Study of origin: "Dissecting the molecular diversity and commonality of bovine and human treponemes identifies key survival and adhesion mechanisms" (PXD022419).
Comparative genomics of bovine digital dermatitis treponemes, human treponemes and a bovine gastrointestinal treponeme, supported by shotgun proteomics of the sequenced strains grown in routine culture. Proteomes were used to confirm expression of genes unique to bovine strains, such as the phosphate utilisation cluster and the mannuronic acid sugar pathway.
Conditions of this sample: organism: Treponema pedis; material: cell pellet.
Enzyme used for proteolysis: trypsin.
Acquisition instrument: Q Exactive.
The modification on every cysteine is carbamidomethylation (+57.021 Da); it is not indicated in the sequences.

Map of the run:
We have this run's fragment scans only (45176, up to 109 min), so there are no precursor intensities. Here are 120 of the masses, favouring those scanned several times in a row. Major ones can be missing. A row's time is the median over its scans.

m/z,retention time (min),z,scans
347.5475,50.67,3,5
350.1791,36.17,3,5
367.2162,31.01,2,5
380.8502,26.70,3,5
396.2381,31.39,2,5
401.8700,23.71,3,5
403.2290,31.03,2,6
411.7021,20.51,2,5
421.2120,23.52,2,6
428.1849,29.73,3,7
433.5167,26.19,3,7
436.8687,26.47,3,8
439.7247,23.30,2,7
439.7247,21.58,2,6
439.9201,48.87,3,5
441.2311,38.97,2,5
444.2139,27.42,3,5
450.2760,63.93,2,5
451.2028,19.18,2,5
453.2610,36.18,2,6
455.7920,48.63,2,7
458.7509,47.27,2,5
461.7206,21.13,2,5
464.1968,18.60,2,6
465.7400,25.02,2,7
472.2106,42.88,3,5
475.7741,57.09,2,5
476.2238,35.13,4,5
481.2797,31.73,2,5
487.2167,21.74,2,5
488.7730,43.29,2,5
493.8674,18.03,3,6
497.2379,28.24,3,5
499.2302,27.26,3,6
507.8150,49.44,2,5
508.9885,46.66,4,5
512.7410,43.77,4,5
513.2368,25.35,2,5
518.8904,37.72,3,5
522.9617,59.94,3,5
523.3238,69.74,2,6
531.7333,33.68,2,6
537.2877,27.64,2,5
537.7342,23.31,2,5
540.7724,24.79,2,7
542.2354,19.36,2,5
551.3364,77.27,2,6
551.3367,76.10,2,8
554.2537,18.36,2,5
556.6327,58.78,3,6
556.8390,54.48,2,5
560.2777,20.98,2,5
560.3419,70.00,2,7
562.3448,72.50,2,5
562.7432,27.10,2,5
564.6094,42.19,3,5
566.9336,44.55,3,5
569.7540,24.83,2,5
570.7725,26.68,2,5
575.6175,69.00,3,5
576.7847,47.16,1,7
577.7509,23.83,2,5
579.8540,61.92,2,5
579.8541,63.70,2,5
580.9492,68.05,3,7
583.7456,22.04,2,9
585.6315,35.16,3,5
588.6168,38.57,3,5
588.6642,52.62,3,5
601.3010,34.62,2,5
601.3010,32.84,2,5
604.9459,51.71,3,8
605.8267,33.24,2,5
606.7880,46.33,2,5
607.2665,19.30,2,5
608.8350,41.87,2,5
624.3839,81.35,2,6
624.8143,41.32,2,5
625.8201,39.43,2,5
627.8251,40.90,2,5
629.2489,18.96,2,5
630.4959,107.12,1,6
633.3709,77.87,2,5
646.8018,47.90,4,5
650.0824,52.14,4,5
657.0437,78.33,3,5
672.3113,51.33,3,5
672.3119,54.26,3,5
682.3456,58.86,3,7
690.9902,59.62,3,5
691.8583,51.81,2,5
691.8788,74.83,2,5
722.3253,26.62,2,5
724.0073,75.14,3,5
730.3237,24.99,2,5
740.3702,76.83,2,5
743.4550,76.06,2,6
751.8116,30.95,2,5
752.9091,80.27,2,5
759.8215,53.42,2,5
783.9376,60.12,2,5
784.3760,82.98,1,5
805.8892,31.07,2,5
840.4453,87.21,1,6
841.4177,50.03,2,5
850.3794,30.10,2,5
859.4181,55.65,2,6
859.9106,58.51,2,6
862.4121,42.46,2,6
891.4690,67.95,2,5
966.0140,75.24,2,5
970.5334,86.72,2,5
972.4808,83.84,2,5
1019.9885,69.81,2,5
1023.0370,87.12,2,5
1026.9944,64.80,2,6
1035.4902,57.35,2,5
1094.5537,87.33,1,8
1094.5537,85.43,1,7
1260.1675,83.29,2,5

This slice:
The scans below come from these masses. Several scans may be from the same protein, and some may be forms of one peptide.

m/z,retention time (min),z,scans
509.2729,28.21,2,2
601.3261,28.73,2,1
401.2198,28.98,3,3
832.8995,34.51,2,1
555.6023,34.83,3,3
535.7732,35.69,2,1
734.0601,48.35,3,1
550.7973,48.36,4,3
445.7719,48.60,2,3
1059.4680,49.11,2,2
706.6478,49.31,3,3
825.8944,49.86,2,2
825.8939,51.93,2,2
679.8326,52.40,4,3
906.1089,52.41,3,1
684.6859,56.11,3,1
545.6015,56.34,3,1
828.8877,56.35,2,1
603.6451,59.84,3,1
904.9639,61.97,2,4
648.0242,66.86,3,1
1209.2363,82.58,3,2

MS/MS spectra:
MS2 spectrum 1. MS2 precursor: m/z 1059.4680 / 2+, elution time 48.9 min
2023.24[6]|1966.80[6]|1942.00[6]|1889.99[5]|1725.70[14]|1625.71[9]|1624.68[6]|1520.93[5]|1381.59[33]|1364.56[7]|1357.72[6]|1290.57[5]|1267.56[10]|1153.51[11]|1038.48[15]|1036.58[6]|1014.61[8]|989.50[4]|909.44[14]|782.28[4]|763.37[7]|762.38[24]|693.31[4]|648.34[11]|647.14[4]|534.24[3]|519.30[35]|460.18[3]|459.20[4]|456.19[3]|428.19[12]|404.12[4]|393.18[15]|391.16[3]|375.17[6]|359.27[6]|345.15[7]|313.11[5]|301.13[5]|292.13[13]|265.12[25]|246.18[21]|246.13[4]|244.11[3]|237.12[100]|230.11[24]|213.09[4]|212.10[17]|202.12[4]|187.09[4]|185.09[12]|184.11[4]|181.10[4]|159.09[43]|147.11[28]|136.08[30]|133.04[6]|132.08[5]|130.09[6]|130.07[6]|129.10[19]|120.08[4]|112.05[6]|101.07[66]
Peptide: TYQTGWNNDEFNECIVK, 0.99
Annotation:
2023.24[6] none|1966.80[6] none|1942.00[6] none|1889.99[5] none|1725.70[14] none|1625.71[9] none|1624.68[6] y13|1520.93[5] none|1381.59[33] y11|1364.56[7] y11-17|1357.72[6] none|1290.57[5] none|1267.56[10] y10|1153.51[11] y9|1038.48[15] y8|1036.58[6] none|1014.61[8] none|989.50[4] none|909.44[14] y7|782.28[4] none|763.37[7] none|762.38[24] y6|693.31[4] none|648.34[11] y5|647.14[4] none|534.24[3] none|519.30[35] y4|460.18[3] none|459.20[4] int. TGWN|456.19[3] none|428.19[12] none|404.12[4] int. NEC|393.18[15] b3|391.16[3] int. EFN|375.17[6] b3-18|359.27[6] y3|345.15[7] int. TGW|313.11[5] none|301.13[5] int. WN|292.13[13] int. YQ|265.12[25] b2|246.18[21] y2|246.13[4] none|244.11[3] none|237.12[100] a2|230.11[24] int. QT|213.09[4] none|212.10[17] int. QT-18|202.12[4] int. QT-28|187.09[4] none|185.09[12] none|184.11[4] none|181.10[4] none|159.09[43] imm W|147.11[28] y1|136.08[30] imm Y|133.04[6] imm C(cam)|132.08[5] none|130.09[6] y1-17|130.07[6] none|129.10[19] y1-18|120.08[4] imm F|112.05[6] none|101.07[66] none

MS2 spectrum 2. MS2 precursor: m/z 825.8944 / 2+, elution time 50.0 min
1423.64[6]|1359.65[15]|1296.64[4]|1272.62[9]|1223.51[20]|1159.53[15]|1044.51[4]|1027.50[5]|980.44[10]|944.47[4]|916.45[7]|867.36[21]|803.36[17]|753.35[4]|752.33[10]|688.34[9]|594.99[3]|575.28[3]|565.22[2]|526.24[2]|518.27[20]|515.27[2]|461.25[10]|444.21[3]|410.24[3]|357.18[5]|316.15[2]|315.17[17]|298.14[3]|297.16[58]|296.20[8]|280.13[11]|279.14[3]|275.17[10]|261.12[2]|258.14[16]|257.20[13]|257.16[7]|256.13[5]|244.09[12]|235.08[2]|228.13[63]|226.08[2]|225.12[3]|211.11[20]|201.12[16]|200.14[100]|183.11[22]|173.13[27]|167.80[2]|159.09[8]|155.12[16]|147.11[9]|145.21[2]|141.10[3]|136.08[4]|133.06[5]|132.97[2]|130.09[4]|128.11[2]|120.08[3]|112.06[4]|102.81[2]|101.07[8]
Peptide: NLSIDQLDSM(ox)GWQK, 0.99
Annotation:
1423.64[6] y12|1359.65[15] y12-64|1296.64[4] none|1272.62[9] y11-64|1223.51[20] y10|1159.53[15] none|1044.51[4] y9-64|1027.50[5] none|980.44[10] y8|944.47[4] none|916.45[7] y8-64|867.36[21] y7|803.36[17] y7-64|753.35[4] none|752.33[10] y6|688.34[9] y6-64|594.99[3] none|575.28[3] none|565.22[2] none|526.24[2] b5-17|518.27[20] y4|515.27[2] none|461.25[10] y3|444.21[3] none|410.24[3] b4-18|357.18[5] int. IDQ|316.15[2] int. SID|315.17[17] b3|298.14[3] b3-17|297.16[58] b3-18|296.20[8] none|280.13[11] none|279.14[3] none|275.17[10] y2|261.12[2] none|258.14[16] y2-17|257.20[13] none|257.16[7] y2-18|256.13[5] none|244.09[12] int. DQ|235.08[2] int. SM(ox)|228.13[63] b2|226.08[2] none|225.12[3] none|211.11[20] b2-17|201.12[16] int. LS|200.14[100] a2|183.11[22] int. LS-18|173.13[27] int. LS-28|167.80[2] none|159.09[8] imm W|155.12[16] none|147.11[9] y1|145.21[2] none|141.10[3] none|136.08[4] none|133.06[5] none|132.97[2] none|130.09[4] y1-17|128.11[2] none|120.08[3] none|112.06[4] none|102.81[2] none|101.07[8] imm Q

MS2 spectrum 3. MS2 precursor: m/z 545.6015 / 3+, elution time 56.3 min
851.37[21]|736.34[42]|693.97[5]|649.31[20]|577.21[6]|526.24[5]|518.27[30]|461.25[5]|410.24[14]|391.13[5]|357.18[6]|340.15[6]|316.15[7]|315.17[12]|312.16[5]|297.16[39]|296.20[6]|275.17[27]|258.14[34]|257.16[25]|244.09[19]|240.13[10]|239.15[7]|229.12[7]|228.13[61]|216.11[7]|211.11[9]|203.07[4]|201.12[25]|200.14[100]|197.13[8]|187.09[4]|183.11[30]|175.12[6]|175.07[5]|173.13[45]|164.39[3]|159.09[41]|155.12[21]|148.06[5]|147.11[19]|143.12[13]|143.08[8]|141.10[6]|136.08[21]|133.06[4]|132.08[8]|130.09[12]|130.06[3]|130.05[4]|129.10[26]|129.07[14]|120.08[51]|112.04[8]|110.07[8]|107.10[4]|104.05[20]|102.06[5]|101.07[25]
Relative to scan 2, this peptide measures about 15.99 Da lighter. Shared peaks include scan 2's b2, b3, y1, y2, y3 and y4. Shifted by that mass: scan 2's y6 to 736.34, y7 to 851.37.
Peptide: NLSIDQLDSMGWQK, 0.99
Annotation:
851.37[21] y7|736.34[42] y6|693.97[5] none|649.31[20] y5|577.21[6] none|526.24[5] b5-17|518.27[30] y4|461.25[5] y3|410.24[14] b4-18|391.13[5] int. DSMG|357.18[6] int. IDQ|340.15[6] none|316.15[7] int. SID|315.17[12] b3|312.16[5] none|297.16[39] b3-18|296.20[6] none|275.17[27] y2|258.14[34] y2-17|257.16[25] y2-18|244.09[19] int. DQ|240.13[10] none|239.15[7] none|229.12[7] int. ID|228.13[61] b2|216.11[7] none|211.11[9] b2-17|203.07[4] int. DS|201.12[25] int. LS|200.14[100] a2|197.13[8] none|187.09[4] none|183.11[30] int. LS-18|175.12[6] none|175.07[5] int. DS-28|173.13[45] int. LS-28|164.39[3] none|159.09[41] imm W|155.12[21] none|148.06[5] none|147.11[19] y1|143.12[13] none|143.08[8] none|141.10[6] none|136.08[21] none|133.06[4] none|132.08[8] none|130.09[12] y1-17|130.06[3] none|130.05[4] none|129.10[26] y1-18|129.07[14] none|120.08[51] none|112.04[8] none|110.07[8] none|107.10[4] none|104.05[20] imm M|102.06[5] none|101.07[25] imm Q

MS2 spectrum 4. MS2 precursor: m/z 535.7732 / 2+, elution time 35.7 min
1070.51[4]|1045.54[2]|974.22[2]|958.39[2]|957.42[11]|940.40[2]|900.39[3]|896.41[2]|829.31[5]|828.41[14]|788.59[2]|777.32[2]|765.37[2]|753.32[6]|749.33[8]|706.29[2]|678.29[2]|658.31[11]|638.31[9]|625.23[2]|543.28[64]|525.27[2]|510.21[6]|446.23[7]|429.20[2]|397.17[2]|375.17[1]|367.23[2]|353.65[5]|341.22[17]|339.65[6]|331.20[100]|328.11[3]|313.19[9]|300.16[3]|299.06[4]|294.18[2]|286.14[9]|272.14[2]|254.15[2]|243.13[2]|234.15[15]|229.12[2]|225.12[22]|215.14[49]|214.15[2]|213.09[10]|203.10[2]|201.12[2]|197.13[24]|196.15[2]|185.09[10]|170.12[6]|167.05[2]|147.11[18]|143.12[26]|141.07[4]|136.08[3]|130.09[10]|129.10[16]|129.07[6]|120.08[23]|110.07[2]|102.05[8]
Peptide: ELGLDPDPSK, 0.99
Annotation:
1070.51[4] none|1045.54[2] none|974.22[2] none|958.39[2] none|957.42[11] none|940.40[2] none|900.39[3] none|896.41[2] none|829.31[5] none|828.41[14] y8|788.59[2] none|777.32[2] none|765.37[2] none|753.32[6] none|749.33[8] none|706.29[2] none|678.29[2] none|658.31[11] y6|638.31[9] none|625.23[2] none|543.28[64] y5|525.27[2] y5-18|510.21[6] none|446.23[7] y4|429.20[2] y4-17|397.17[2] int. PDPS|375.17[1] none|367.23[2] none|353.65[5] none|341.22[17] none|339.65[6] none|331.20[100] y3|328.11[3] int. DPD|313.19[9] y3-18|300.16[3] b3|299.06[4] none|294.18[2] none|286.14[9] int. GLD|272.14[2] y5(2+)|254.15[2] none|243.13[2] b2|234.15[15] y2|229.12[2] int. LD|225.12[22] b2-18|215.14[49] a2|214.15[2] none|213.09[10] int. DP|203.10[2] none|201.12[2] int. LD-28|197.13[24] none|196.15[2] none|185.09[10] int. PS|170.12[6] none|167.05[2] none|147.11[18] y1|143.12[26] none|141.07[4] none|136.08[3] none|130.09[10] y1-17|129.10[16] y1-18|129.07[6] none|120.08[23] none|110.07[2] none|102.05[8] a1

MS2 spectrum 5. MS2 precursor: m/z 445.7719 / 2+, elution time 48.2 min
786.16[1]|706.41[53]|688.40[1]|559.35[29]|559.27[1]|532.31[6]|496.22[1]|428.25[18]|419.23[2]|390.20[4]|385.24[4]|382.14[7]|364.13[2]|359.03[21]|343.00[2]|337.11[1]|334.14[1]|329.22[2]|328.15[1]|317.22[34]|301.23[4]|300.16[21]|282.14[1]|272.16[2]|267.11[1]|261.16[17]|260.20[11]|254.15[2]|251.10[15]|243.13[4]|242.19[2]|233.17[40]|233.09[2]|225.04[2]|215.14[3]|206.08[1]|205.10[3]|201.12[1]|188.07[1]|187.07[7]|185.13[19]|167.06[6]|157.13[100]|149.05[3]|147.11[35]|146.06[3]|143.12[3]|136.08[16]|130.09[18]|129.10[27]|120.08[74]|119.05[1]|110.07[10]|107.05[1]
Peptide: ALFIEGLK, 0.95
Annotation:
786.16[1] none|706.41[53] y6|688.40[1] y6-18|559.35[29] y5|559.27[1] none|532.31[6] none|496.22[1] none|428.25[18] y4-18|419.23[2] none|390.20[4] int. FIE|385.24[4] none|382.14[7] none|364.13[2] none|359.03[21] none|343.00[2] none|337.11[1] none|334.14[1] none|329.22[2] none|328.15[1] none|317.22[34] y3|301.23[4] none|300.16[21] int. IEG|282.14[1] int. IEG-18|272.16[2] none|267.11[1] none|261.16[17] int. LF|260.20[11] y2|254.15[2] none|251.10[15] none|243.13[4] int. IE|242.19[2] y2-18|233.17[40] int. LF-28|233.09[2] none|225.04[2] none|215.14[3] int. IE-28|206.08[1] none|205.10[3] none|201.12[1] none|188.07[1] none|187.07[7] int. EG|185.13[19] b2|167.06[6] none|157.13[100] a2|149.05[3] none|147.11[35] y1|146.06[3] none|143.12[3] none|136.08[16] none|130.09[18] y1-17|129.10[27] y1-18|120.08[74] imm F|119.05[1] none|110.07[10] none|107.05[1] none

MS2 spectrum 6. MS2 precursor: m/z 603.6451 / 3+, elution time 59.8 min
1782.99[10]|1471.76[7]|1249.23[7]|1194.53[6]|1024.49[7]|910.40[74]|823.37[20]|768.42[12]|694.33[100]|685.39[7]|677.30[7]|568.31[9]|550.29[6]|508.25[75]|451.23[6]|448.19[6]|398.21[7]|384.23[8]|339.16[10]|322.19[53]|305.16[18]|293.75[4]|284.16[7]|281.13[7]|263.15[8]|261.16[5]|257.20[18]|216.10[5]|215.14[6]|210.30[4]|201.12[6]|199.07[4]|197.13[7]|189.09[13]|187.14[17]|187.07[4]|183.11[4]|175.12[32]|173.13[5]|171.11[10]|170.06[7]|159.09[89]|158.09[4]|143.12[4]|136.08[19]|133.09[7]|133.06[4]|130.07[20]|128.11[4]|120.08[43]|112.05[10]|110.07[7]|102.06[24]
Peptide: IGVNTTVTLSEWGEFR, 0.99
Annotation:
1782.99[10] none|1471.76[7] none|1249.23[7] none|1194.53[6] none|1024.49[7] none|910.40[74] y7|823.37[20] y6|768.42[12] b8-18|694.33[100] y5|685.39[7] b7|677.30[7] y5-17|568.31[9] b6-18|550.29[6] none|508.25[75] y4|451.23[6] y3|448.19[6] none|398.21[7] none|384.23[8] b4|339.16[10] y5-17(2+)|322.19[53] y2|305.16[18] y2-17|293.75[4] none|284.16[7] none|281.13[7] none|263.15[8] none|261.16[5] none|257.20[18] none|216.10[5] int. NT|215.14[6] int. TL|210.30[4] none|201.12[6] int. TV|199.07[4] none|197.13[7] int. TL-18|189.09[13] none|187.14[17] int. TL-28|187.07[4] int. GE|183.11[4] int. TV-18|175.12[32] y1|173.13[5] int. TV-28|171.11[10] b2|170.06[7] none|159.09[89] imm W|158.09[4] y1-17|143.12[4] a2|136.08[19] none|133.09[7] none|133.06[4] none|130.07[20] none|128.11[4] none|120.08[43] imm F|112.05[10] none|110.07[7] none|102.06[24] imm E

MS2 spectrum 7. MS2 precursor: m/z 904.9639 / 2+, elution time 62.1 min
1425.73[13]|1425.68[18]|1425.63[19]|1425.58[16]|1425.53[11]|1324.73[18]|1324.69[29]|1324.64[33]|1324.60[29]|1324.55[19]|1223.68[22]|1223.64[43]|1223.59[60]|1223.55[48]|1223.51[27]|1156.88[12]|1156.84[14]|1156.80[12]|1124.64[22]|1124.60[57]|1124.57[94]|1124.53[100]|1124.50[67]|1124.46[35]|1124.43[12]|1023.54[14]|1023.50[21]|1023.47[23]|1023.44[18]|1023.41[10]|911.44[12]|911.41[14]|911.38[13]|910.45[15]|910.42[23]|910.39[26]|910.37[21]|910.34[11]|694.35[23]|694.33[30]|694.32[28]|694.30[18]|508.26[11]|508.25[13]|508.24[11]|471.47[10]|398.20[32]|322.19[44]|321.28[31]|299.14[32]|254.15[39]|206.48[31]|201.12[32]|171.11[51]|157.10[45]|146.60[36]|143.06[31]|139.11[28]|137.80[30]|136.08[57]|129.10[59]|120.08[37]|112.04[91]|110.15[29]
The same neutral mass as scan 6, at another charge, but 2 min later. Shared peaks include that scan's b2, y2, y4, y5 and y7.
Peptide: IGVNTTVTLSEWGEFR, 0.99
Annotation:
1425.73[13] none|1425.68[18] y12|1425.63[19] none|1425.58[16] none|1425.53[11] none|1324.73[18] none|1324.69[29] none|1324.64[33] y11|1324.60[29] none|1324.55[19] none|1223.68[22] none|1223.64[43] none|1223.59[60] y10|1223.55[48] none|1223.51[27] none|1156.88[12] none|1156.84[14] none|1156.80[12] none|1124.64[22] none|1124.60[57] none|1124.57[94] none|1124.53[100] y9|1124.50[67] none|1124.46[35] none|1124.43[12] none|1023.54[14] none|1023.50[21] y8|1023.47[23] none|1023.44[18] none|1023.41[10] none|911.44[12] none|911.41[14] none|911.38[13] none|910.45[15] none|910.42[23] none|910.39[26] y7|910.37[21] none|910.34[11] none|694.35[23] none|694.33[30] y5|694.32[28] none|694.30[18] none|508.26[11] none|508.25[13] y4|508.24[11] none|471.47[10] none|398.20[32] none|322.19[44] y2|321.28[31] none|299.14[32] none|254.15[39] none|206.48[31] none|201.12[32] none|171.11[51] b2|157.10[45] none|146.60[36] none|143.06[31] none|139.11[28] none|137.80[30] none|136.08[57] none|129.10[59] none|120.08[37] imm F|112.04[91] none|110.15[29] none

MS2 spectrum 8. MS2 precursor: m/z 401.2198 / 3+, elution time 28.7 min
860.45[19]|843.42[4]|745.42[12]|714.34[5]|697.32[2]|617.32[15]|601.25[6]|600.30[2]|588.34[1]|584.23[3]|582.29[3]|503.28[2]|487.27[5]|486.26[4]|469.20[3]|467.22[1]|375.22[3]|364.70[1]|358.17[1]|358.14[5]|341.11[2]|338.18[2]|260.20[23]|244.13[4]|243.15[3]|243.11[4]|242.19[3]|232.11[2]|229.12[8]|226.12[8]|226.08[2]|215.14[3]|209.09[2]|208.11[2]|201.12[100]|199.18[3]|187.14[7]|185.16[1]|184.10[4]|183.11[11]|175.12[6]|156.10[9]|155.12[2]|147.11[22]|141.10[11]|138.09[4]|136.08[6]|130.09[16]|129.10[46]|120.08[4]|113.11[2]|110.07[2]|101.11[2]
Peptide: DLIDKNQDLK, 0.99
Annotation:
860.45[19] y7|843.42[4] y7-17|745.42[12] y6|714.34[5] none|697.32[2] none|617.32[15] y5|601.25[6] none|600.30[2] y5-17|588.34[1] none|584.23[3] none|582.29[3] none|503.28[2] y4|487.27[5] y8(2+)|486.26[4] y4-17|469.20[3] none|467.22[1] none|375.22[3] y3|364.70[1] y6-17(2+)|358.17[1] int. DKN|358.14[5] int. NQD|341.11[2] none|338.18[2] none|260.20[23] y2|244.13[4] int. DK|243.15[3] none|243.11[4] int. NQ|242.19[3] y2-18|232.11[2] none|229.12[8] b2|226.12[8] none|226.08[2] none|215.14[3] none|209.09[2] none|208.11[2] none|201.12[100] a2|199.18[3] none|187.14[7] none|185.16[1] none|184.10[4] none|183.11[11] none|175.12[6] none|156.10[9] none|155.12[2] none|147.11[22] y1|141.10[11] none|138.09[4] none|136.08[6] none|130.09[16] y1-17|129.10[46] y1-18|120.08[4] none|113.11[2] none|110.07[2] none|101.11[2] imm K

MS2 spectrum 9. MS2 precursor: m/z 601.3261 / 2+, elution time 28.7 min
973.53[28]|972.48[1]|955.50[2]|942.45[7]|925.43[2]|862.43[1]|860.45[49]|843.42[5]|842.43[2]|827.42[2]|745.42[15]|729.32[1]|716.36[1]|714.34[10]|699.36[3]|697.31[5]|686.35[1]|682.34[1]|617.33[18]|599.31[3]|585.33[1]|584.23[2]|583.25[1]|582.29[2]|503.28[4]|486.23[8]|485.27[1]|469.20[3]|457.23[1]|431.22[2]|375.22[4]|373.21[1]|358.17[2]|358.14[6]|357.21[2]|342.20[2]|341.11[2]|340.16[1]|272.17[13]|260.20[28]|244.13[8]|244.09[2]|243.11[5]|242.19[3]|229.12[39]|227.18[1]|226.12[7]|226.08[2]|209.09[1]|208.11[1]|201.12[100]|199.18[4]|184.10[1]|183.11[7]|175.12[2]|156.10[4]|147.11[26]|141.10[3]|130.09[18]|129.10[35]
Same neutral mass as scan 8, in a different charge state and at about the same time. Shared peaks include that scan's b2, y1, y2, y3, y4, y5, y6 and y7.
Peptide: DLIDKNQDLK, 0.99
Annotation:
973.53[28] y8|972.48[1] none|955.50[2] none|942.45[7] b8|925.43[2] b8-17|862.43[1] none|860.45[49] y7|843.42[5] y7-17|842.43[2] y7-18|827.42[2] b7|745.42[15] y6|729.32[1] none|716.36[1] none|714.34[10] none|699.36[3] b6|697.31[5] none|686.35[1] none|682.34[1] b6-17|617.33[18] y5|599.31[3] y5-18|585.33[1] b5|584.23[2] none|583.25[1] none|582.29[2] none|503.28[4] y4|486.23[8] none|485.27[1] y4-18|469.20[3] none|457.23[1] b4|431.22[2] none|375.22[4] y3|373.21[1] y6(2+)|358.17[2] int. DKN|358.14[6] int. NQD|357.21[2] y3-18|342.20[2] b3|341.11[2] none|340.16[1] none|272.17[13] none|260.20[28] y2|244.13[8] int. DK|244.09[2] int. QD|243.11[5] int. NQ|242.19[3] y2-18|229.12[39] b2|227.18[1] int. LI|226.12[7] none|226.08[2] none|209.09[1] none|208.11[1] none|201.12[100] a2|199.18[4] int. LI-28|184.10[1] none|183.11[7] none|175.12[2] none|156.10[4] none|147.11[26] y1|141.10[3] none|130.09[18] y1-17|129.10[35] y1-18

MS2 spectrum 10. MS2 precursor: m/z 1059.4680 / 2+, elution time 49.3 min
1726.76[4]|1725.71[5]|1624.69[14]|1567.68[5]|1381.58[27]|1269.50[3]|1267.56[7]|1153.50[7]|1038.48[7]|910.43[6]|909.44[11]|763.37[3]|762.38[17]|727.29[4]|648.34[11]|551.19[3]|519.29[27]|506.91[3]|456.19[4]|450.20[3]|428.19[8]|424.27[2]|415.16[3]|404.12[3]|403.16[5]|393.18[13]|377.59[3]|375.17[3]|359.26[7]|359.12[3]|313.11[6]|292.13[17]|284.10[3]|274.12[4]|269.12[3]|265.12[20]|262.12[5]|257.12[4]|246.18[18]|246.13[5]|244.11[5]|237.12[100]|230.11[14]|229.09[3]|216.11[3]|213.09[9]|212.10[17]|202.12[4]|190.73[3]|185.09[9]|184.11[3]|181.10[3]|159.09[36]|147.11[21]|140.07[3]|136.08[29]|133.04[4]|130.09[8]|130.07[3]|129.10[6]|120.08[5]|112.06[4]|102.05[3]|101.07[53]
Same precursor as scan 1 and at about the same time. Recurring here: that scan's y5, y6, y7, y8, y9, y10, y11 and y13.
Peptide: TYQTGWNNDEFNECIVK, 0.99
Annotation:
1726.76[4] none|1725.71[5] none|1624.69[14] y13|1567.68[5] y12|1381.58[27] y11|1269.50[3] none|1267.56[7] y10|1153.50[7] y9|1038.48[7] y8|910.43[6] none|909.44[11] y7|763.37[3] none|762.38[17] y6|727.29[4] none|648.34[11] y5|551.19[3] none|519.29[27] y4|506.91[3] none|456.19[4] none|450.20[3] int. YQTG|428.19[8] none|424.27[2] none|415.16[3] none|404.12[3] int. NEC|403.16[5] int. ECI|393.18[13] b3|377.59[3] none|375.17[3] b3-18|359.26[7] y3|359.12[3] int. NDE|313.11[6] none|292.13[17] int. YQ|284.10[3] none|274.12[4] int. CI|269.12[3] none|265.12[20] b2|262.12[5] int. FN|257.12[4] none|246.18[18] y2|246.13[5] int. CI-28|244.11[5] int. GW|237.12[100] a2|230.11[14] int. QT|229.09[3] int. NN|216.11[3] int. GW-28|213.09[9] none|212.10[17] int. QT-18|202.12[4] int. QT-28|190.73[3] none|185.09[9] none|184.11[3] none|181.10[3] none|159.09[36] imm W|147.11[21] y1|140.07[3] none|136.08[29] imm Y|133.04[4] imm C(cam)|130.09[8] y1-17|130.07[3] none|129.10[6] y1-18|120.08[5] imm F|112.06[4] none|102.05[3] imm E|101.07[53] none

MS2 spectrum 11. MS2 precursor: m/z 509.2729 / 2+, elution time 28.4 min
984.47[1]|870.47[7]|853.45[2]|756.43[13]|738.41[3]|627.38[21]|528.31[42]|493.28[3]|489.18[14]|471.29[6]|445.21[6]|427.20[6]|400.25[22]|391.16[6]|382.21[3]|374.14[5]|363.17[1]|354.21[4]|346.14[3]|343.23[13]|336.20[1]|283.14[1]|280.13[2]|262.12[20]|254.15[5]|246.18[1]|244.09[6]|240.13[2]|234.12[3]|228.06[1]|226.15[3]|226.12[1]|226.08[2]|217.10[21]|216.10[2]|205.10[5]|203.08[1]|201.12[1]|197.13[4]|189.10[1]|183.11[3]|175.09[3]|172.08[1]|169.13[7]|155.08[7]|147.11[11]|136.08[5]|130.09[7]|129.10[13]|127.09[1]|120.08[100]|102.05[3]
Peptide: FNEVGAGPVK, 0.99
Annotation:
984.47[1] none|870.47[7] y9|853.45[2] y9-17|756.43[13] y8|738.41[3] none|627.38[21] y7|528.31[42] y6|493.28[3] none|489.18[14] none|471.29[6] y5|445.21[6] none|427.20[6] none|400.25[22] y4|391.16[6] b3|382.21[3] none|374.14[5] b3-17|363.17[1] a3|354.21[4] none|346.14[3] none|343.23[13] y3|336.20[1] none|283.14[1] int. GAGP|280.13[2] none|262.12[20] b2|254.15[5] int. GPV|246.18[1] y2|244.09[6] int. NE|240.13[2] none|234.12[3] a2|228.06[1] none|226.15[3] none|226.12[1] int. AGP|226.08[2] int. NE-18|217.10[21] none|216.10[2] int. NE-28|205.10[5] none|203.08[1] none|201.12[1] none|197.13[4] int. PV|189.10[1] none|183.11[3] none|175.09[3] none|172.08[1] none|169.13[7] int. PV-28|155.08[7] int. GP|147.11[11] y1|136.08[5] none|130.09[7] y1-17|129.10[13] y1-18|127.09[1] int. GP-28|120.08[100] imm F|102.05[3] imm E

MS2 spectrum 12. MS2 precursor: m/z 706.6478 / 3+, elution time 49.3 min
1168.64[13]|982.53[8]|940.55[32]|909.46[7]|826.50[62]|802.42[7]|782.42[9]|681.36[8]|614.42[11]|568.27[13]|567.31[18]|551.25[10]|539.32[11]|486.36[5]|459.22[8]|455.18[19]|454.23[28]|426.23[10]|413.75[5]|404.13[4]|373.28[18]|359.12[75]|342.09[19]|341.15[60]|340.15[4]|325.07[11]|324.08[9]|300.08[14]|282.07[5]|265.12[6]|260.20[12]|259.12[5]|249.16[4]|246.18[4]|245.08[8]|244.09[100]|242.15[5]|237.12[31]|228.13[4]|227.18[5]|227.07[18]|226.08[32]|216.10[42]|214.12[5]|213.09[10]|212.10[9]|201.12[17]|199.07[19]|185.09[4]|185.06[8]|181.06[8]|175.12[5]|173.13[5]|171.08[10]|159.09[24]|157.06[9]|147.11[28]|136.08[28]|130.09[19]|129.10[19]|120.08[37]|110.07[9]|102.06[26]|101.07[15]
The same neutral mass as scan 1, at another charge and at about the same time. Recurring here: that scan's b2, y1 and y2.
Peptide: TYQTGWNNDEFNECIVK, 0.90
Annotation:
1168.64[13] none|982.53[8] none|940.55[32] none|909.46[7] none|826.50[62] none|802.42[7] none|782.42[9] none|681.36[8] none|614.42[11] none|568.27[13] none|567.31[18] none|551.25[10] b5|539.32[11] none|486.36[5] none|459.22[8] none|455.18[19] none|454.23[28] none|426.23[10] none|413.75[5] none|404.13[4] none|373.28[18] none|359.12[75] none|342.09[19] none|341.15[60] none|340.15[4] none|325.07[11] none|324.08[9] none|300.08[14] none|282.07[5] none|265.12[6] b2|260.20[12] none|259.12[5] none|249.16[4] none|246.18[4] y2|245.08[8] none|244.09[100] none|242.15[5] none|237.12[31] a2|228.13[4] none|227.18[5] none|227.07[18] none|226.08[32] none|216.10[42] none|214.12[5] none|213.09[10] none|212.10[9] none|201.12[17] none|199.07[19] none|185.09[4] none|185.06[8] none|181.06[8] none|175.12[5] none|173.13[5] none|171.08[10] none|159.09[24] imm W|157.06[9] none|147.11[28] y1|136.08[28] imm Y|130.09[19] y1-17|129.10[19] y1-18|120.08[37] imm F|110.07[9] none|102.06[26] imm E|101.07[15] imm Q
Likely interfering peptide: NEDINPDQILLK (2+), giving 244.09 -> b2; 260.20 -> y2; 359.12 -> b3; 373.28 -> y3; 486.36 -> y4; 614.42 -> y5; 826.50 -> y7; 940.55 -> y8

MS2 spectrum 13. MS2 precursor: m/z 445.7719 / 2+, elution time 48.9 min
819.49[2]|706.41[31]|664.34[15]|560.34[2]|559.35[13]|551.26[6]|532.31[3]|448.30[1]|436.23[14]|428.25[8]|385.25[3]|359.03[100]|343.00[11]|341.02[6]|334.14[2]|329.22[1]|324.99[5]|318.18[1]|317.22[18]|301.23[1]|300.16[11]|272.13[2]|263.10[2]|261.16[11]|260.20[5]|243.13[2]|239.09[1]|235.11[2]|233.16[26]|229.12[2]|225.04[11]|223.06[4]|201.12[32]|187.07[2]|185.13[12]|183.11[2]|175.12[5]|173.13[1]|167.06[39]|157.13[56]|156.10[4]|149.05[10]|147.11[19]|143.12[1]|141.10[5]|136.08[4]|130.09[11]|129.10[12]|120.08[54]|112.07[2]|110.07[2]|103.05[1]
Same precursor as scan 5. The peaks in common include scan 5's b2, y1, y2, y3, y5 and y6.
Peptide: ALFIEGLK, 0.99
Annotation:
819.49[2] y7|706.41[31] y6|664.34[15] none|560.34[2] none|559.35[13] y5|551.26[6] none|532.31[3] none|448.30[1] none|436.23[14] none|428.25[8] y4-18|385.25[3] none|359.03[100] none|343.00[11] none|341.02[6] none|334.14[2] none|329.22[1] none|324.99[5] none|318.18[1] none|317.22[18] y3|301.23[1] none|300.16[11] int. IEG|272.13[2] none|263.10[2] none|261.16[11] none|260.20[5] y2|243.13[2] none|239.09[1] none|235.11[2] none|233.16[26] none|229.12[2] none|225.04[11] none|223.06[4] none|201.12[32] none|187.07[2] none|185.13[12] b2|183.11[2] none|175.12[5] none|173.13[1] none|167.06[39] none|157.13[56] a2|156.10[4] none|149.05[10] none|147.11[19] y1|143.12[1] none|141.10[5] none|136.08[4] none|130.09[11] y1-17|129.10[12] y1-18|120.08[54] imm F|112.07[2] none|110.07[2] none|103.05[1] none

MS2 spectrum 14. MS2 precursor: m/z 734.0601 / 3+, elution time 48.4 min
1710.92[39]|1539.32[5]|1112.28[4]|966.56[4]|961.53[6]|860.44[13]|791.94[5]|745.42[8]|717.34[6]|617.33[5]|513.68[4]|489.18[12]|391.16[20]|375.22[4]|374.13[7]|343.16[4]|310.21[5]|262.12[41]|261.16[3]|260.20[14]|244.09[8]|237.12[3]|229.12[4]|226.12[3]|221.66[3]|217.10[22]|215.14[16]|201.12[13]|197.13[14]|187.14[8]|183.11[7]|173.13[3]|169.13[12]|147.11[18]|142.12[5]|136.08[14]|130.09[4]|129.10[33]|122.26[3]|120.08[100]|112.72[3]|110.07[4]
Relative to scan 9, the neutral mass is about 998.52 Da heavier. Shared peaks include scan 9's y1, y2, y3, y5, y6 and y7.
Peptide: FNEVGAGPVKDLIDKNQDLK, 0.99
Annotation:
1710.92[39] y16|1539.32[5] none|1112.28[4] none|966.56[4] none|961.53[6] y18-17(2+)|860.44[13] y7|791.94[5] y14(2+)|745.42[8] y6|717.34[6] none|617.33[5] y5|513.68[4] none|489.18[12] none|391.16[20] b3|375.22[4] y3|374.13[7] b3-17|343.16[4] int. NEV|310.21[5] none|262.12[41] b2|261.16[3] none|260.20[14] y2|244.09[8] int. NE|237.12[3] none|229.12[4] int. EV|226.12[3] int. AGP|221.66[3] none|217.10[22] none|215.14[16] none|201.12[13] int. EV-28|197.13[14] int. PV|187.14[8] none|183.11[7] none|173.13[3] none|169.13[12] int. PV-28|147.11[18] y1|142.12[5] none|136.08[14] none|130.09[4] y1-17|129.10[33] y1-18|122.26[3] none|120.08[100] imm F|112.72[3] none|110.07[4] none

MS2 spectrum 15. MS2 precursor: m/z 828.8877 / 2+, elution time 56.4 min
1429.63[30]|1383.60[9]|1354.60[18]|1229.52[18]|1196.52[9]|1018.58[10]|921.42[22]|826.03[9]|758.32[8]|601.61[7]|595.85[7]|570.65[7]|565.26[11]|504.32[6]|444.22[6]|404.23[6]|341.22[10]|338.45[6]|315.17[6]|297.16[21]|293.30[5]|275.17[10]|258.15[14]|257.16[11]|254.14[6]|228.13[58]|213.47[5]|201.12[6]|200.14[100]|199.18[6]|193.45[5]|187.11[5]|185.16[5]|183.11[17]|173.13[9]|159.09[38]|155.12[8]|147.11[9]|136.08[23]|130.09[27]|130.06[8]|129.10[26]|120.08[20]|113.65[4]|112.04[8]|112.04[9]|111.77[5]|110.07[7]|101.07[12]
Compared with scan 3, this peptide measures about 21.98 Da heavier. Shared peaks include scan 3's b2, b3, y1 and y2.
Peptide: NLSIDQLDSMGWQK plus a sodium ion in place of a proton (+21.982 Da), site not determined, 0.90
Annotation:
1429.63[30] y12|1383.60[9] none|1354.60[18] none|1229.52[18] y10|1196.52[9] b11|1018.58[10] none|921.42[22] b8|826.03[9] none|758.32[8] none|601.61[7] none|595.85[7] none|570.65[7] none|565.26[11] b5|504.32[6] none|444.22[6] y3-17|404.23[6] none|341.22[10] none|338.45[6] none|315.17[6] b3|297.16[21] b3-18|293.30[5] none|275.17[10] y2|258.15[14] y2-17|257.16[11] y2-18|254.14[6] none|228.13[58] b2|213.47[5] none|201.12[6] int. LS|200.14[100] a2|199.18[6] none|193.45[5] none|187.11[5] none|185.16[5] none|183.11[17] int. LS-18|173.13[9] int. LS-28|159.09[38] imm W|155.12[8] none|147.11[9] y1|136.08[23] none|130.09[27] y1-17|130.06[8] none|129.10[26] y1-18|120.08[20] none|113.65[4] none|112.04[8] none|112.04[9] none|111.77[5] none|110.07[7] none|101.07[12] imm Q

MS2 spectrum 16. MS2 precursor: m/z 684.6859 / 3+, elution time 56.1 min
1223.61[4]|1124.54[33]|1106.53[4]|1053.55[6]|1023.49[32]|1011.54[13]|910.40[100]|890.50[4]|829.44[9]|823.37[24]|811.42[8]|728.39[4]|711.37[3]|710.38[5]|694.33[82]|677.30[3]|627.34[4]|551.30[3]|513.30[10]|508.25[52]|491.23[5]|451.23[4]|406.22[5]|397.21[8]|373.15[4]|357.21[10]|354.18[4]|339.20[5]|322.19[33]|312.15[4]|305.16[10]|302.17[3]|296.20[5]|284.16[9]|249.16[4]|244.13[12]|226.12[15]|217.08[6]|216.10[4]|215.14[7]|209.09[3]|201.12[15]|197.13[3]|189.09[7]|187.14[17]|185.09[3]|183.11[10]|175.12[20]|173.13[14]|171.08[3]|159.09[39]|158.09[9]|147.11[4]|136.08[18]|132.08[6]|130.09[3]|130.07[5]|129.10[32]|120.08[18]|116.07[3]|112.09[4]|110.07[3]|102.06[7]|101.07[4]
Against scan 6, the neutral mass is about 243.12 Da heavier. Recurring here: that scan's y1, y2, y3, y4, y5, y6 and y7. Moved by the same mass: that scan's b4 to 627.34 (b6 here).
Peptide: DKIGVNTTVTLSEWGEFR, 0.99
Annotation:
1223.61[4] y10|1124.54[33] y9|1106.53[4] y9-18|1053.55[6] none|1023.49[32] y8|1011.54[13] b10-18|910.40[100] y7|890.50[4] none|829.44[9] b8|823.37[24] y6|811.42[8] b8-18|728.39[4] b7|711.37[3] b7-17|710.38[5] b7-18|694.33[82] y5|677.30[3] y5-17|627.34[4] b6|551.30[3] none|513.30[10] b5|508.25[52] y4|491.23[5] y4-17|451.23[4] y3|406.22[5] b8-18(2+)|397.21[8] b4-17|373.15[4] int. EWG|357.21[10] b3|354.18[4] none|339.20[5] b3-18|322.19[33] y2|312.15[4] none|305.16[10] y2-17|302.17[3] int. TTV|296.20[5] none|284.16[9] int. TTV-18|249.16[4] none|244.13[12] b2|226.12[15] y3(2+)|217.08[6] int. SE|216.10[4] int. NT|215.14[7] int. TL|209.09[3] none|201.12[15] int. TV|197.13[3] int. TL-18|189.09[7] int. SE-28|187.14[17] int. TL-28|185.09[3] none|183.11[10] int. TV-18|175.12[20] y1|173.13[14] int. TV-28|171.08[3] none|159.09[39] imm W|158.09[9] y1-17|147.11[4] none|136.08[18] none|132.08[6] none|130.09[3] none|130.07[5] none|129.10[32] none|120.08[18] imm F|116.07[3] none|112.09[4] imm R-17|110.07[3] none|102.06[7] imm E|101.07[4] none

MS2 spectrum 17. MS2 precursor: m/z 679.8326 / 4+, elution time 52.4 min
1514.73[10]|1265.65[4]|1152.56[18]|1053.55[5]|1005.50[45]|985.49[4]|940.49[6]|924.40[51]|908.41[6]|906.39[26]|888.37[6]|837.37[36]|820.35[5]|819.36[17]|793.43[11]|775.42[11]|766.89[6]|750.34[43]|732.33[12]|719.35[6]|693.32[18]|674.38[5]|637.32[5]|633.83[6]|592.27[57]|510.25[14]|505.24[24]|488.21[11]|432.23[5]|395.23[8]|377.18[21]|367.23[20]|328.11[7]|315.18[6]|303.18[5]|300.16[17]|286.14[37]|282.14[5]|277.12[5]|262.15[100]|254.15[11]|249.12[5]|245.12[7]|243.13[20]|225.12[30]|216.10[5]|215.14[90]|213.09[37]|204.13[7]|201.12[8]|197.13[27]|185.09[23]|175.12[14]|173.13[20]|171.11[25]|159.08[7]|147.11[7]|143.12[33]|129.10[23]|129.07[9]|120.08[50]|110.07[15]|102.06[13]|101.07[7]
Peptide: ELGLDPDPSKHTIEFLSSGTSQDSR, 0.99
Annotation:
1514.73[10] b14-18|1265.65[4] none|1152.56[18] y21(2+)|1053.55[5] none|1005.50[45] none|985.49[4] none|940.49[6] b17(2+)|924.40[51] y9|908.41[6] none|906.39[26] y9-18|888.37[6] none|837.37[36] y8|820.35[5] y8-17|819.36[17] y8-18|793.43[11] none|775.42[11] none|766.89[6] b14(2+)|750.34[43] y7|732.33[12] y7-18|719.35[6] none|693.32[18] y6|674.38[5] none|637.32[5] b12-17(2+)|633.83[6] none|592.27[57] y5|510.25[14] b5-18|505.24[24] y4|488.21[11] y4-17|432.23[5] none|395.23[8] b4-18|377.18[21] y3|367.23[20] none|328.11[7] int. DPD|315.18[6] none|303.18[5] none|300.16[17] b3|286.14[37] int. GLD|282.14[5] b3-18|277.12[5] int. EF|262.15[100] y2|254.15[11] none|249.12[5] int. EF-28|245.12[7] y2-17|243.13[20] b2|225.12[30] b2-18|216.10[5] int. SQ|215.14[90] a2|213.09[37] int. DP|204.13[7] none|201.12[8] int. LS|197.13[27] none|185.09[23] int. PS|175.12[14] y1|173.13[20] int. LS-28|171.11[25] int. LG|159.08[7] int. GT|147.11[7] none|143.12[33] int. LG-28|129.10[23] none|129.07[9] none|120.08[50] imm F|110.07[15] imm H|102.06[13] a1|101.07[7] imm Q

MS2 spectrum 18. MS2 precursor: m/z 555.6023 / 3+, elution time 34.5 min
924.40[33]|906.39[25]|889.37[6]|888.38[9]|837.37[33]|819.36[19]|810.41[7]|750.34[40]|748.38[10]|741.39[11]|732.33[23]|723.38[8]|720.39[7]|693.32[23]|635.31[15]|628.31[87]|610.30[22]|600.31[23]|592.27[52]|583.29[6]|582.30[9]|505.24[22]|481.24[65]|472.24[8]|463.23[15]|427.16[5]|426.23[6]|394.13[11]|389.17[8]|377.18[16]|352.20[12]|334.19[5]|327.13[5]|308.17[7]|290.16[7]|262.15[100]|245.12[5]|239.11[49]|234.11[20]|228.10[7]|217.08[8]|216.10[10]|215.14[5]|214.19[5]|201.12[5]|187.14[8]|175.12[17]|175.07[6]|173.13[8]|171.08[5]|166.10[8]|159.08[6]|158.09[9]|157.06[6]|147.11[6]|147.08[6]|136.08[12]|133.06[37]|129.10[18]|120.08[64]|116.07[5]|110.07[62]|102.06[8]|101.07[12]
Relative to scan 17, this peptide measures about 1051.52 Da lighter. Recurring here: that scan's y2, y3, y4, y5, y6, y7, y8 and y9.
Peptide: HTIEFLSSGTSQDSR, 0.99
Annotation:
924.40[33] y9|906.39[25] y9-18|889.37[6] none|888.38[9] none|837.37[33] y8|819.36[19] y8-18|810.41[7] b7-18|750.34[40] y7|748.38[10] none|741.39[11] b6|732.33[23] y7-18|723.38[8] b6-18|720.39[7] none|693.32[23] y6|635.31[15] none|628.31[87] b5|610.30[22] b5-18|600.31[23] a5|592.27[52] y5|583.29[6] none|582.30[9] none|505.24[22] y4|481.24[65] b4|472.24[8] none|463.23[15] b4-18|427.16[5] none|426.23[6] none|394.13[11] none|389.17[8] none|377.18[16] y3|352.20[12] b3|334.19[5] b3-18|327.13[5] none|308.17[7] none|290.16[7] none|262.15[100] y2|245.12[5] y2-17|239.11[49] b2|234.11[20] none|228.10[7] none|217.08[8] none|216.10[10] int. SQ|215.14[5] int. TI|214.19[5] none|201.12[5] int. LS|187.14[8] int. TI-28|175.12[17] y1|175.07[6] int. SS|173.13[8] int. LS-28|171.08[5] none|166.10[8] none|159.08[6] int. GT|158.09[9] y1-17|157.06[6] int. SS-18|147.11[6] none|147.08[6] int. SS-28|136.08[12] none|133.06[37] none|129.10[18] none|120.08[64] imm F|116.07[5] none|110.07[62] imm H|102.06[8] imm E|101.07[12] none

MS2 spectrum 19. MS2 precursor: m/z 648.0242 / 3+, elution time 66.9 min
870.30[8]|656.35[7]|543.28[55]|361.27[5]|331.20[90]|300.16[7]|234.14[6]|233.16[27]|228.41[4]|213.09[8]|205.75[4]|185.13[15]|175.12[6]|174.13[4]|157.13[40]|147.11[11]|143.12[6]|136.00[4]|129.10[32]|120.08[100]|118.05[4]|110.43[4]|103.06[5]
Compared with scan 4, this peptide measures about 871.52 Da heavier. Shared peaks include scan 4's y1, y2, y3 and y5.
Peptide: ALFIEGLKELGLDPDPSK, 0.90
Annotation:
870.30[8] none|656.35[7] none|543.28[55] y5|361.27[5] none|331.20[90] y3|300.16[7] int. IEG|234.14[6] y2|233.16[27] none|228.41[4] none|213.09[8] int. DP|205.75[4] none|185.13[15] b2|175.12[6] none|174.13[4] none|157.13[40] a2|147.11[11] y1|143.12[6] none|136.00[4] none|129.10[32] y1-18|120.08[100] imm F|118.05[4] none|110.43[4] none|103.06[5] none

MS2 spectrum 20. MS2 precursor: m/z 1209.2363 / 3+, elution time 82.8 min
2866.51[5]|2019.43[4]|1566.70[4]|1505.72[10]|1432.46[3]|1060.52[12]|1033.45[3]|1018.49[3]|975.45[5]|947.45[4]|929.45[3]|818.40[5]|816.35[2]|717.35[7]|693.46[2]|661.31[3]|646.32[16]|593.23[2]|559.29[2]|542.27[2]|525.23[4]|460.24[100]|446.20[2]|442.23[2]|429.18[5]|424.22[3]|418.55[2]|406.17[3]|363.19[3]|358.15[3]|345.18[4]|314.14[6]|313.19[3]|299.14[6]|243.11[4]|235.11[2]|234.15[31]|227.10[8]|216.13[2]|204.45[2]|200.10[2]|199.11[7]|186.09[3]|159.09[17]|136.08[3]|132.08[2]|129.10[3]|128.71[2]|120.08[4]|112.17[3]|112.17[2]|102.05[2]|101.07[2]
Peptide: LDAQNYQLAALGWNADFNDPSNFLETAWPESK, 0.90
Annotation:
2866.51[5] none|2019.43[4] none|1566.70[4] none|1505.72[10] y13|1432.46[3] none|1060.52[12] y9|1033.45[3] none|1018.49[3] none|975.45[5] none|947.45[4] y8|929.45[3] b8-17|818.40[5] y7|816.35[2] b7-17|717.35[7] y6|693.46[2] none|661.31[3] none|646.32[16] y5|593.23[2] none|559.29[2] none|542.27[2] none|525.23[4] b5-17|460.24[100] y4|446.20[2] int. PSNF|442.23[2] y4-18|429.18[5] none|424.22[3] none|418.55[2] none|406.17[3] int. QNY|363.19[3] y3|358.15[3] int. GWN|345.18[4] y3-18|314.14[6] none|313.19[3] int. QLA|299.14[6] int. PSN|243.11[4] int. QN|235.11[2] none|234.15[31] y2|227.10[8] int. PE|216.13[2] y2-18|204.45[2] none|200.10[2] int. AQ|199.11[7] int. PE-28|186.09[3] int. NA|159.09[17] imm W|136.08[3] imm Y|132.08[2] none|129.10[3] y1-18|128.71[2] none|120.08[4] imm F|112.17[3] none|112.17[2] none|102.05[2] imm E|101.07[2] imm Q

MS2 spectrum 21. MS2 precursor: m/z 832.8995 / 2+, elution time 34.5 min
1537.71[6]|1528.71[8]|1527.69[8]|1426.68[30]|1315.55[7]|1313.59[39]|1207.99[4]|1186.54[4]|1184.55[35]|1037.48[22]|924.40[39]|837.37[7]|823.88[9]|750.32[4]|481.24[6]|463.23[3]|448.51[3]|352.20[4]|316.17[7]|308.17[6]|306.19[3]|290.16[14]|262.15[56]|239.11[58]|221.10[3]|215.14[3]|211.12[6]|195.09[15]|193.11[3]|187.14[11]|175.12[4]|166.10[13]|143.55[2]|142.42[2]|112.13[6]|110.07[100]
The same neutral mass as scan 18, in a different charge state and at about the same time. Shared peaks include scan 18's b2, b3, b4, y1, y2, y8 and y9.
Peptide: HTIEFLSSGTSQDSR, 0.99
Annotation:
1537.71[6] none|1528.71[8] none|1527.69[8] none|1426.68[30] y13|1315.55[7] none|1313.59[39] y12|1207.99[4] none|1186.54[4] none|1184.55[35] y11|1037.48[22] y10|924.40[39] y9|837.37[7] y8|823.88[9] prec-18(2+)|750.32[4] none|481.24[6] b4|463.23[3] b4-18|448.51[3] none|352.20[4] b3|316.17[7] none|308.17[6] none|306.19[3] none|290.16[14] none|262.15[56] y2|239.11[58] b2|221.10[3] b2-18|215.14[3] int. TI|211.12[6] a2|195.09[15] none|193.11[3] none|187.14[11] int. TI-28|175.12[4] y1|166.10[13] none|143.55[2] none|142.42[2] none|112.13[6] none|110.07[100] none

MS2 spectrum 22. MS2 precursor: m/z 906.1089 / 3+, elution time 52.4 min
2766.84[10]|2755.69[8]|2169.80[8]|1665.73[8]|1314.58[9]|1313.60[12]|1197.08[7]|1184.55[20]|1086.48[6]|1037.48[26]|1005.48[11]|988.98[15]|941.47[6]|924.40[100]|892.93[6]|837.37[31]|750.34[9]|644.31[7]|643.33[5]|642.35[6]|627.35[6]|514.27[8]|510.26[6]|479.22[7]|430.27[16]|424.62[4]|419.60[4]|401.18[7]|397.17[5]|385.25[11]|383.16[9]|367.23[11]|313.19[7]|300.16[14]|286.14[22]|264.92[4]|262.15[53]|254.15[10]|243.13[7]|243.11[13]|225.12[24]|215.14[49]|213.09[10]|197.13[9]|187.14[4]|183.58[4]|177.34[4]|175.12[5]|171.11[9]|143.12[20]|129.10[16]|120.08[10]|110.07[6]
Same neutral mass as scan 17, at another charge and at about the same time. Recurring here: scan 17's b2, b3, y1, y2, y7, y8 and y9.
Peptide: ELGLDPDPSKHTIEFLSSGTSQDSR, 0.90
Annotation:
2766.84[10] none|2755.69[8] none|2169.80[8] none|1665.73[8] none|1314.58[9] none|1313.60[12] y12|1197.08[7] none|1184.55[20] y11|1086.48[6] none|1037.48[26] y10|1005.48[11] none|988.98[15] y18(2+)|941.47[6] none|924.40[100] y9|892.93[6] none|837.37[31] y8|750.34[9] y7|644.31[7] none|643.33[5] none|642.35[6] none|627.35[6] none|514.27[8] none|510.26[6] b5-18|479.22[7] none|430.27[16] none|424.62[4] none|419.60[4] none|401.18[7] none|397.17[5] none|385.25[11] none|383.16[9] none|367.23[11] none|313.19[7] int. PSK|300.16[14] b3|286.14[22] int. GLD|264.92[4] none|262.15[53] y2|254.15[10] none|243.13[7] b2|243.11[13] none|225.12[24] b2-18|215.14[49] a2|213.09[10] int. DP|197.13[9] none|187.14[4] none|183.58[4] none|177.34[4] none|175.12[5] y1|171.11[9] int. LG|143.12[20] int. LG-28|129.10[16] none|120.08[10] imm F|110.07[6] imm H

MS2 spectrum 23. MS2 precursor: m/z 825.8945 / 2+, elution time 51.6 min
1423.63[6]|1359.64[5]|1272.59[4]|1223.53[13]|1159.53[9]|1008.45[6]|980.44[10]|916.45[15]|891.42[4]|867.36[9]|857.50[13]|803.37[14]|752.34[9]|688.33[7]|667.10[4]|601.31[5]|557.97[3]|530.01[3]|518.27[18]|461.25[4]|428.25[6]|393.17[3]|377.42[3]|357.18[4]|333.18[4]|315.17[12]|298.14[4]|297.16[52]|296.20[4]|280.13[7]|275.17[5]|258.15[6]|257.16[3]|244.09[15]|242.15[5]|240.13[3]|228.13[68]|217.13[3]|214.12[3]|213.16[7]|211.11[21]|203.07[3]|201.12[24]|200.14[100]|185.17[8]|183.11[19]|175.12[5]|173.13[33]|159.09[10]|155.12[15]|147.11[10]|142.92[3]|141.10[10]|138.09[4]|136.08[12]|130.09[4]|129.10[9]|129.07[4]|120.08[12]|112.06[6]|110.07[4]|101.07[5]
Same precursor as scan 2, but 2 min later. Recurring here: scan 2's y2, y3, y4, y6, y7, y8, y10 and y12.
Peptide: NLSIDQLDSM(ox)GWQK, 0.99
Annotation:
1423.63[6] y12|1359.64[5] y12-64|1272.59[4] none|1223.53[13] y10|1159.53[9] y10-64|1008.45[6] none|980.44[10] y8|916.45[15] y8-64|891.42[4] none|867.36[9] y7|857.50[13] none|803.37[14] y7-64|752.34[9] y6|688.33[7] y6-64|667.10[4] none|601.31[5] y5-64|557.97[3] none|530.01[3] none|518.27[18] y4|461.25[4] y3|428.25[6] b4|393.17[3] none|377.42[3] none|357.18[4] int. IDQ|333.18[4] none|315.17[12] b3|298.14[4] b3-17|297.16[52] b3-18|296.20[4] none|280.13[7] none|275.17[5] y2|258.15[6] y2-17|257.16[3] y2-18|244.09[15] int. DQ|242.15[5] int. QL|240.13[3] none|228.13[68] b2|217.13[3] none|214.12[3] none|213.16[7] none|211.11[21] b2-17|203.07[3] int. DS|201.12[24] int. LS|200.14[100] a2|185.17[8] none|183.11[19] int. LS-18|175.12[5] none|173.13[33] int. LS-28|159.09[10] imm W|155.12[15] none|147.11[10] y1|142.92[3] none|141.10[10] none|138.09[4] none|136.08[12] none|130.09[4] y1-17|129.10[9] y1-18|129.07[4] none|120.08[12] none|112.06[6] none|110.07[4] none|101.07[5] imm Q

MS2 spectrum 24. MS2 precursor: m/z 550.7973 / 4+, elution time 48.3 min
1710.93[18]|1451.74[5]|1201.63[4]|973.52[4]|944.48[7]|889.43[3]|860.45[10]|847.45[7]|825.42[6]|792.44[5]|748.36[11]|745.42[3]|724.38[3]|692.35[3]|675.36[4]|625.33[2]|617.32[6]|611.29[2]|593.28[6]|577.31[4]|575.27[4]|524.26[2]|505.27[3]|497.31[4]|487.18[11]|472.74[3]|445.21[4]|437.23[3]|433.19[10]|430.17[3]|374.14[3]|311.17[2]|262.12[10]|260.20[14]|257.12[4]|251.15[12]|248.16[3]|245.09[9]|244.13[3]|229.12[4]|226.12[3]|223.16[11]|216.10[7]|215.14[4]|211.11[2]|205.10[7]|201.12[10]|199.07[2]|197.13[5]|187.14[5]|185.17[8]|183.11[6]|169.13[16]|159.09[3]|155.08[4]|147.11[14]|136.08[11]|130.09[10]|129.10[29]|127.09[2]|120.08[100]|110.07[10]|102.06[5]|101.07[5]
Same neutral mass as scan 14, at another charge and at about the same time. The peaks in common include scan 14's b2, y1, y2, y5, y6, y7 and y16.
Peptide: FNEVGAGPVKDLIDKNQDLK, 0.90
Annotation:
1710.93[18] y16|1451.74[5] none|1201.63[4] y10|973.52[4] y8|944.48[7] none|889.43[3] none|860.45[10] y7|847.45[7] y16-17(2+)|825.42[6] none|792.44[5] none|748.36[11] none|745.42[3] y6|724.38[3] none|692.35[3] none|675.36[4] none|625.33[2] none|617.32[6] y5|611.29[2] none|593.28[6] none|577.31[4] none|575.27[4] none|524.26[2] none|505.27[3] none|497.31[4] none|487.18[11] none|472.74[3] none|445.21[4] none|437.23[3] none|433.19[10] none|430.17[3] none|374.14[3] b3-17|311.17[2] none|262.12[10] b2|260.20[14] y2|257.12[4] none|251.15[12] none|248.16[3] none|245.09[9] b2-17|244.13[3] int. KD|229.12[4] int. EV|226.12[3] int. AGP|223.16[11] none|216.10[7] none|215.14[4] none|211.11[2] int. EV-18|205.10[7] none|201.12[10] int. EV-28|199.07[2] none|197.13[5] int. PV|187.14[5] none|185.17[8] none|183.11[6] none|169.13[16] int. PV-28|159.09[3] none|155.08[4] int. GP|147.11[14] y1|136.08[11] none|130.09[10] y1-17|129.10[29] y1-18|127.09[2] int. GP-28|120.08[100] imm F|110.07[10] none|102.06[5] imm E|101.07[5] imm Q

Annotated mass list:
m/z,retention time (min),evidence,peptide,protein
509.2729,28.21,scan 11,FNEVGAGPVK,Oligopeptide ABC transporter substrate-bindingprotein (S6A4N0)
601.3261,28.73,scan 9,DLIDKNQDLK,Oligopeptide ABC transporter substrate-bindingprotein (S6A4N0)
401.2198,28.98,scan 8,DLIDKNQDLK,Oligopeptide ABC transporter substrate-bindingprotein (S6A4N0)
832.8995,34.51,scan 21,HTIEFLSSGTSQDSR,Oligopeptide ABC transporter substrate-bindingprotein (S6A4N0)
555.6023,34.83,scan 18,HTIEFLSSGTSQDSR,Oligopeptide ABC transporter substrate-bindingprotein (S6A4N0)
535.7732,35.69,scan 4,ELGLDPDPSK,Oligopeptide ABC transporter substrate-bindingprotein (S6A4N0)
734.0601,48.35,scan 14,FNEVGAGPVKDLIDKNQDLK,Oligopeptide ABC transporter substrate-bindingprotein (S6A4N0)
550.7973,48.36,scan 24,FNEVGAGPVKDLIDKNQDLK,Oligopeptide ABC transporter substrate-bindingprotein (S6A4N0)
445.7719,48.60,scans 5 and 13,ALFIEGLK,Oligopeptide ABC transporter substrate-bindingprotein (S6A4N0)
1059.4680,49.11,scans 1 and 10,TYQTGWNNDEFNECIVK,Oligopeptide ABC transporter substrate-bindingprotein (S6A4N0)
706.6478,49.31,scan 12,TYQTGWNNDEFNECIVK,Oligopeptide ABC transporter substrate-bindingprotein (S6A4N0)
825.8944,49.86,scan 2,NLSIDQLDSM(ox)GWQK,Oligopeptide ABC transporter substrate-bindingprotein (S6A4N0)
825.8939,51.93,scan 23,NLSIDQLDSM(ox)GWQK,Oligopeptide ABC transporter substrate-bindingprotein (S6A4N0)
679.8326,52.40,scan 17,ELGLDPDPSKHTIEFLSSGTSQDSR,Oligopeptide ABC transporter substrate-bindingprotein (S6A4N0)
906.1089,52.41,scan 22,ELGLDPDPSKHTIEFLSSGTSQDSR,Oligopeptide ABC transporter substrate-bindingprotein (S6A4N0)
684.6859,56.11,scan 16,DKIGVNTTVTLSEWGEFR,Oligopeptide ABC transporter substrate-bindingprotein (S6A4N0)
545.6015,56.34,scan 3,NLSIDQLDSMGWQK,Oligopeptide ABC transporter substrate-bindingprotein (S6A4N0)
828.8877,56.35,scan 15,"NLSIDQLDSMGWQK, carrying a sodium ion in place of a proton (+21.982 Da) at an undetermined site",Oligopeptide ABC transporter substrate-bindingprotein (S6A4N0)
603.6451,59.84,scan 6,IGVNTTVTLSEWGEFR,Oligopeptide ABC transporter substrate-bindingprotein (S6A4N0)
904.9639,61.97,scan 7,IGVNTTVTLSEWGEFR,Oligopeptide ABC transporter substrate-bindingprotein (S6A4N0)
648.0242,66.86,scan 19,ALFIEGLKELGLDPDPSK,Oligopeptide ABC transporter substrate-bindingprotein (S6A4N0)
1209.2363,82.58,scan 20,LDAQNYQLAALGWNADFNDPSNFLETAWPESK,Oligopeptide ABC transporter substrate-bindingprotein (S6A4N0)

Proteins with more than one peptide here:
- Scans 1, 2, 3, 4, 5, 6, 7, 8, 9, 10, 11, 12, 13, 14, 15, 16, 17, 18, 19, 20, 21, 22, 23 and 24: 13 peptides of Oligopeptide ABC transporter substrate-bindingprotein (TPE_2092, S6A4N0, Treponema pedis). These scans cover residues 348-400, 412-429, 432-480 and 526-539 of its 546 residues.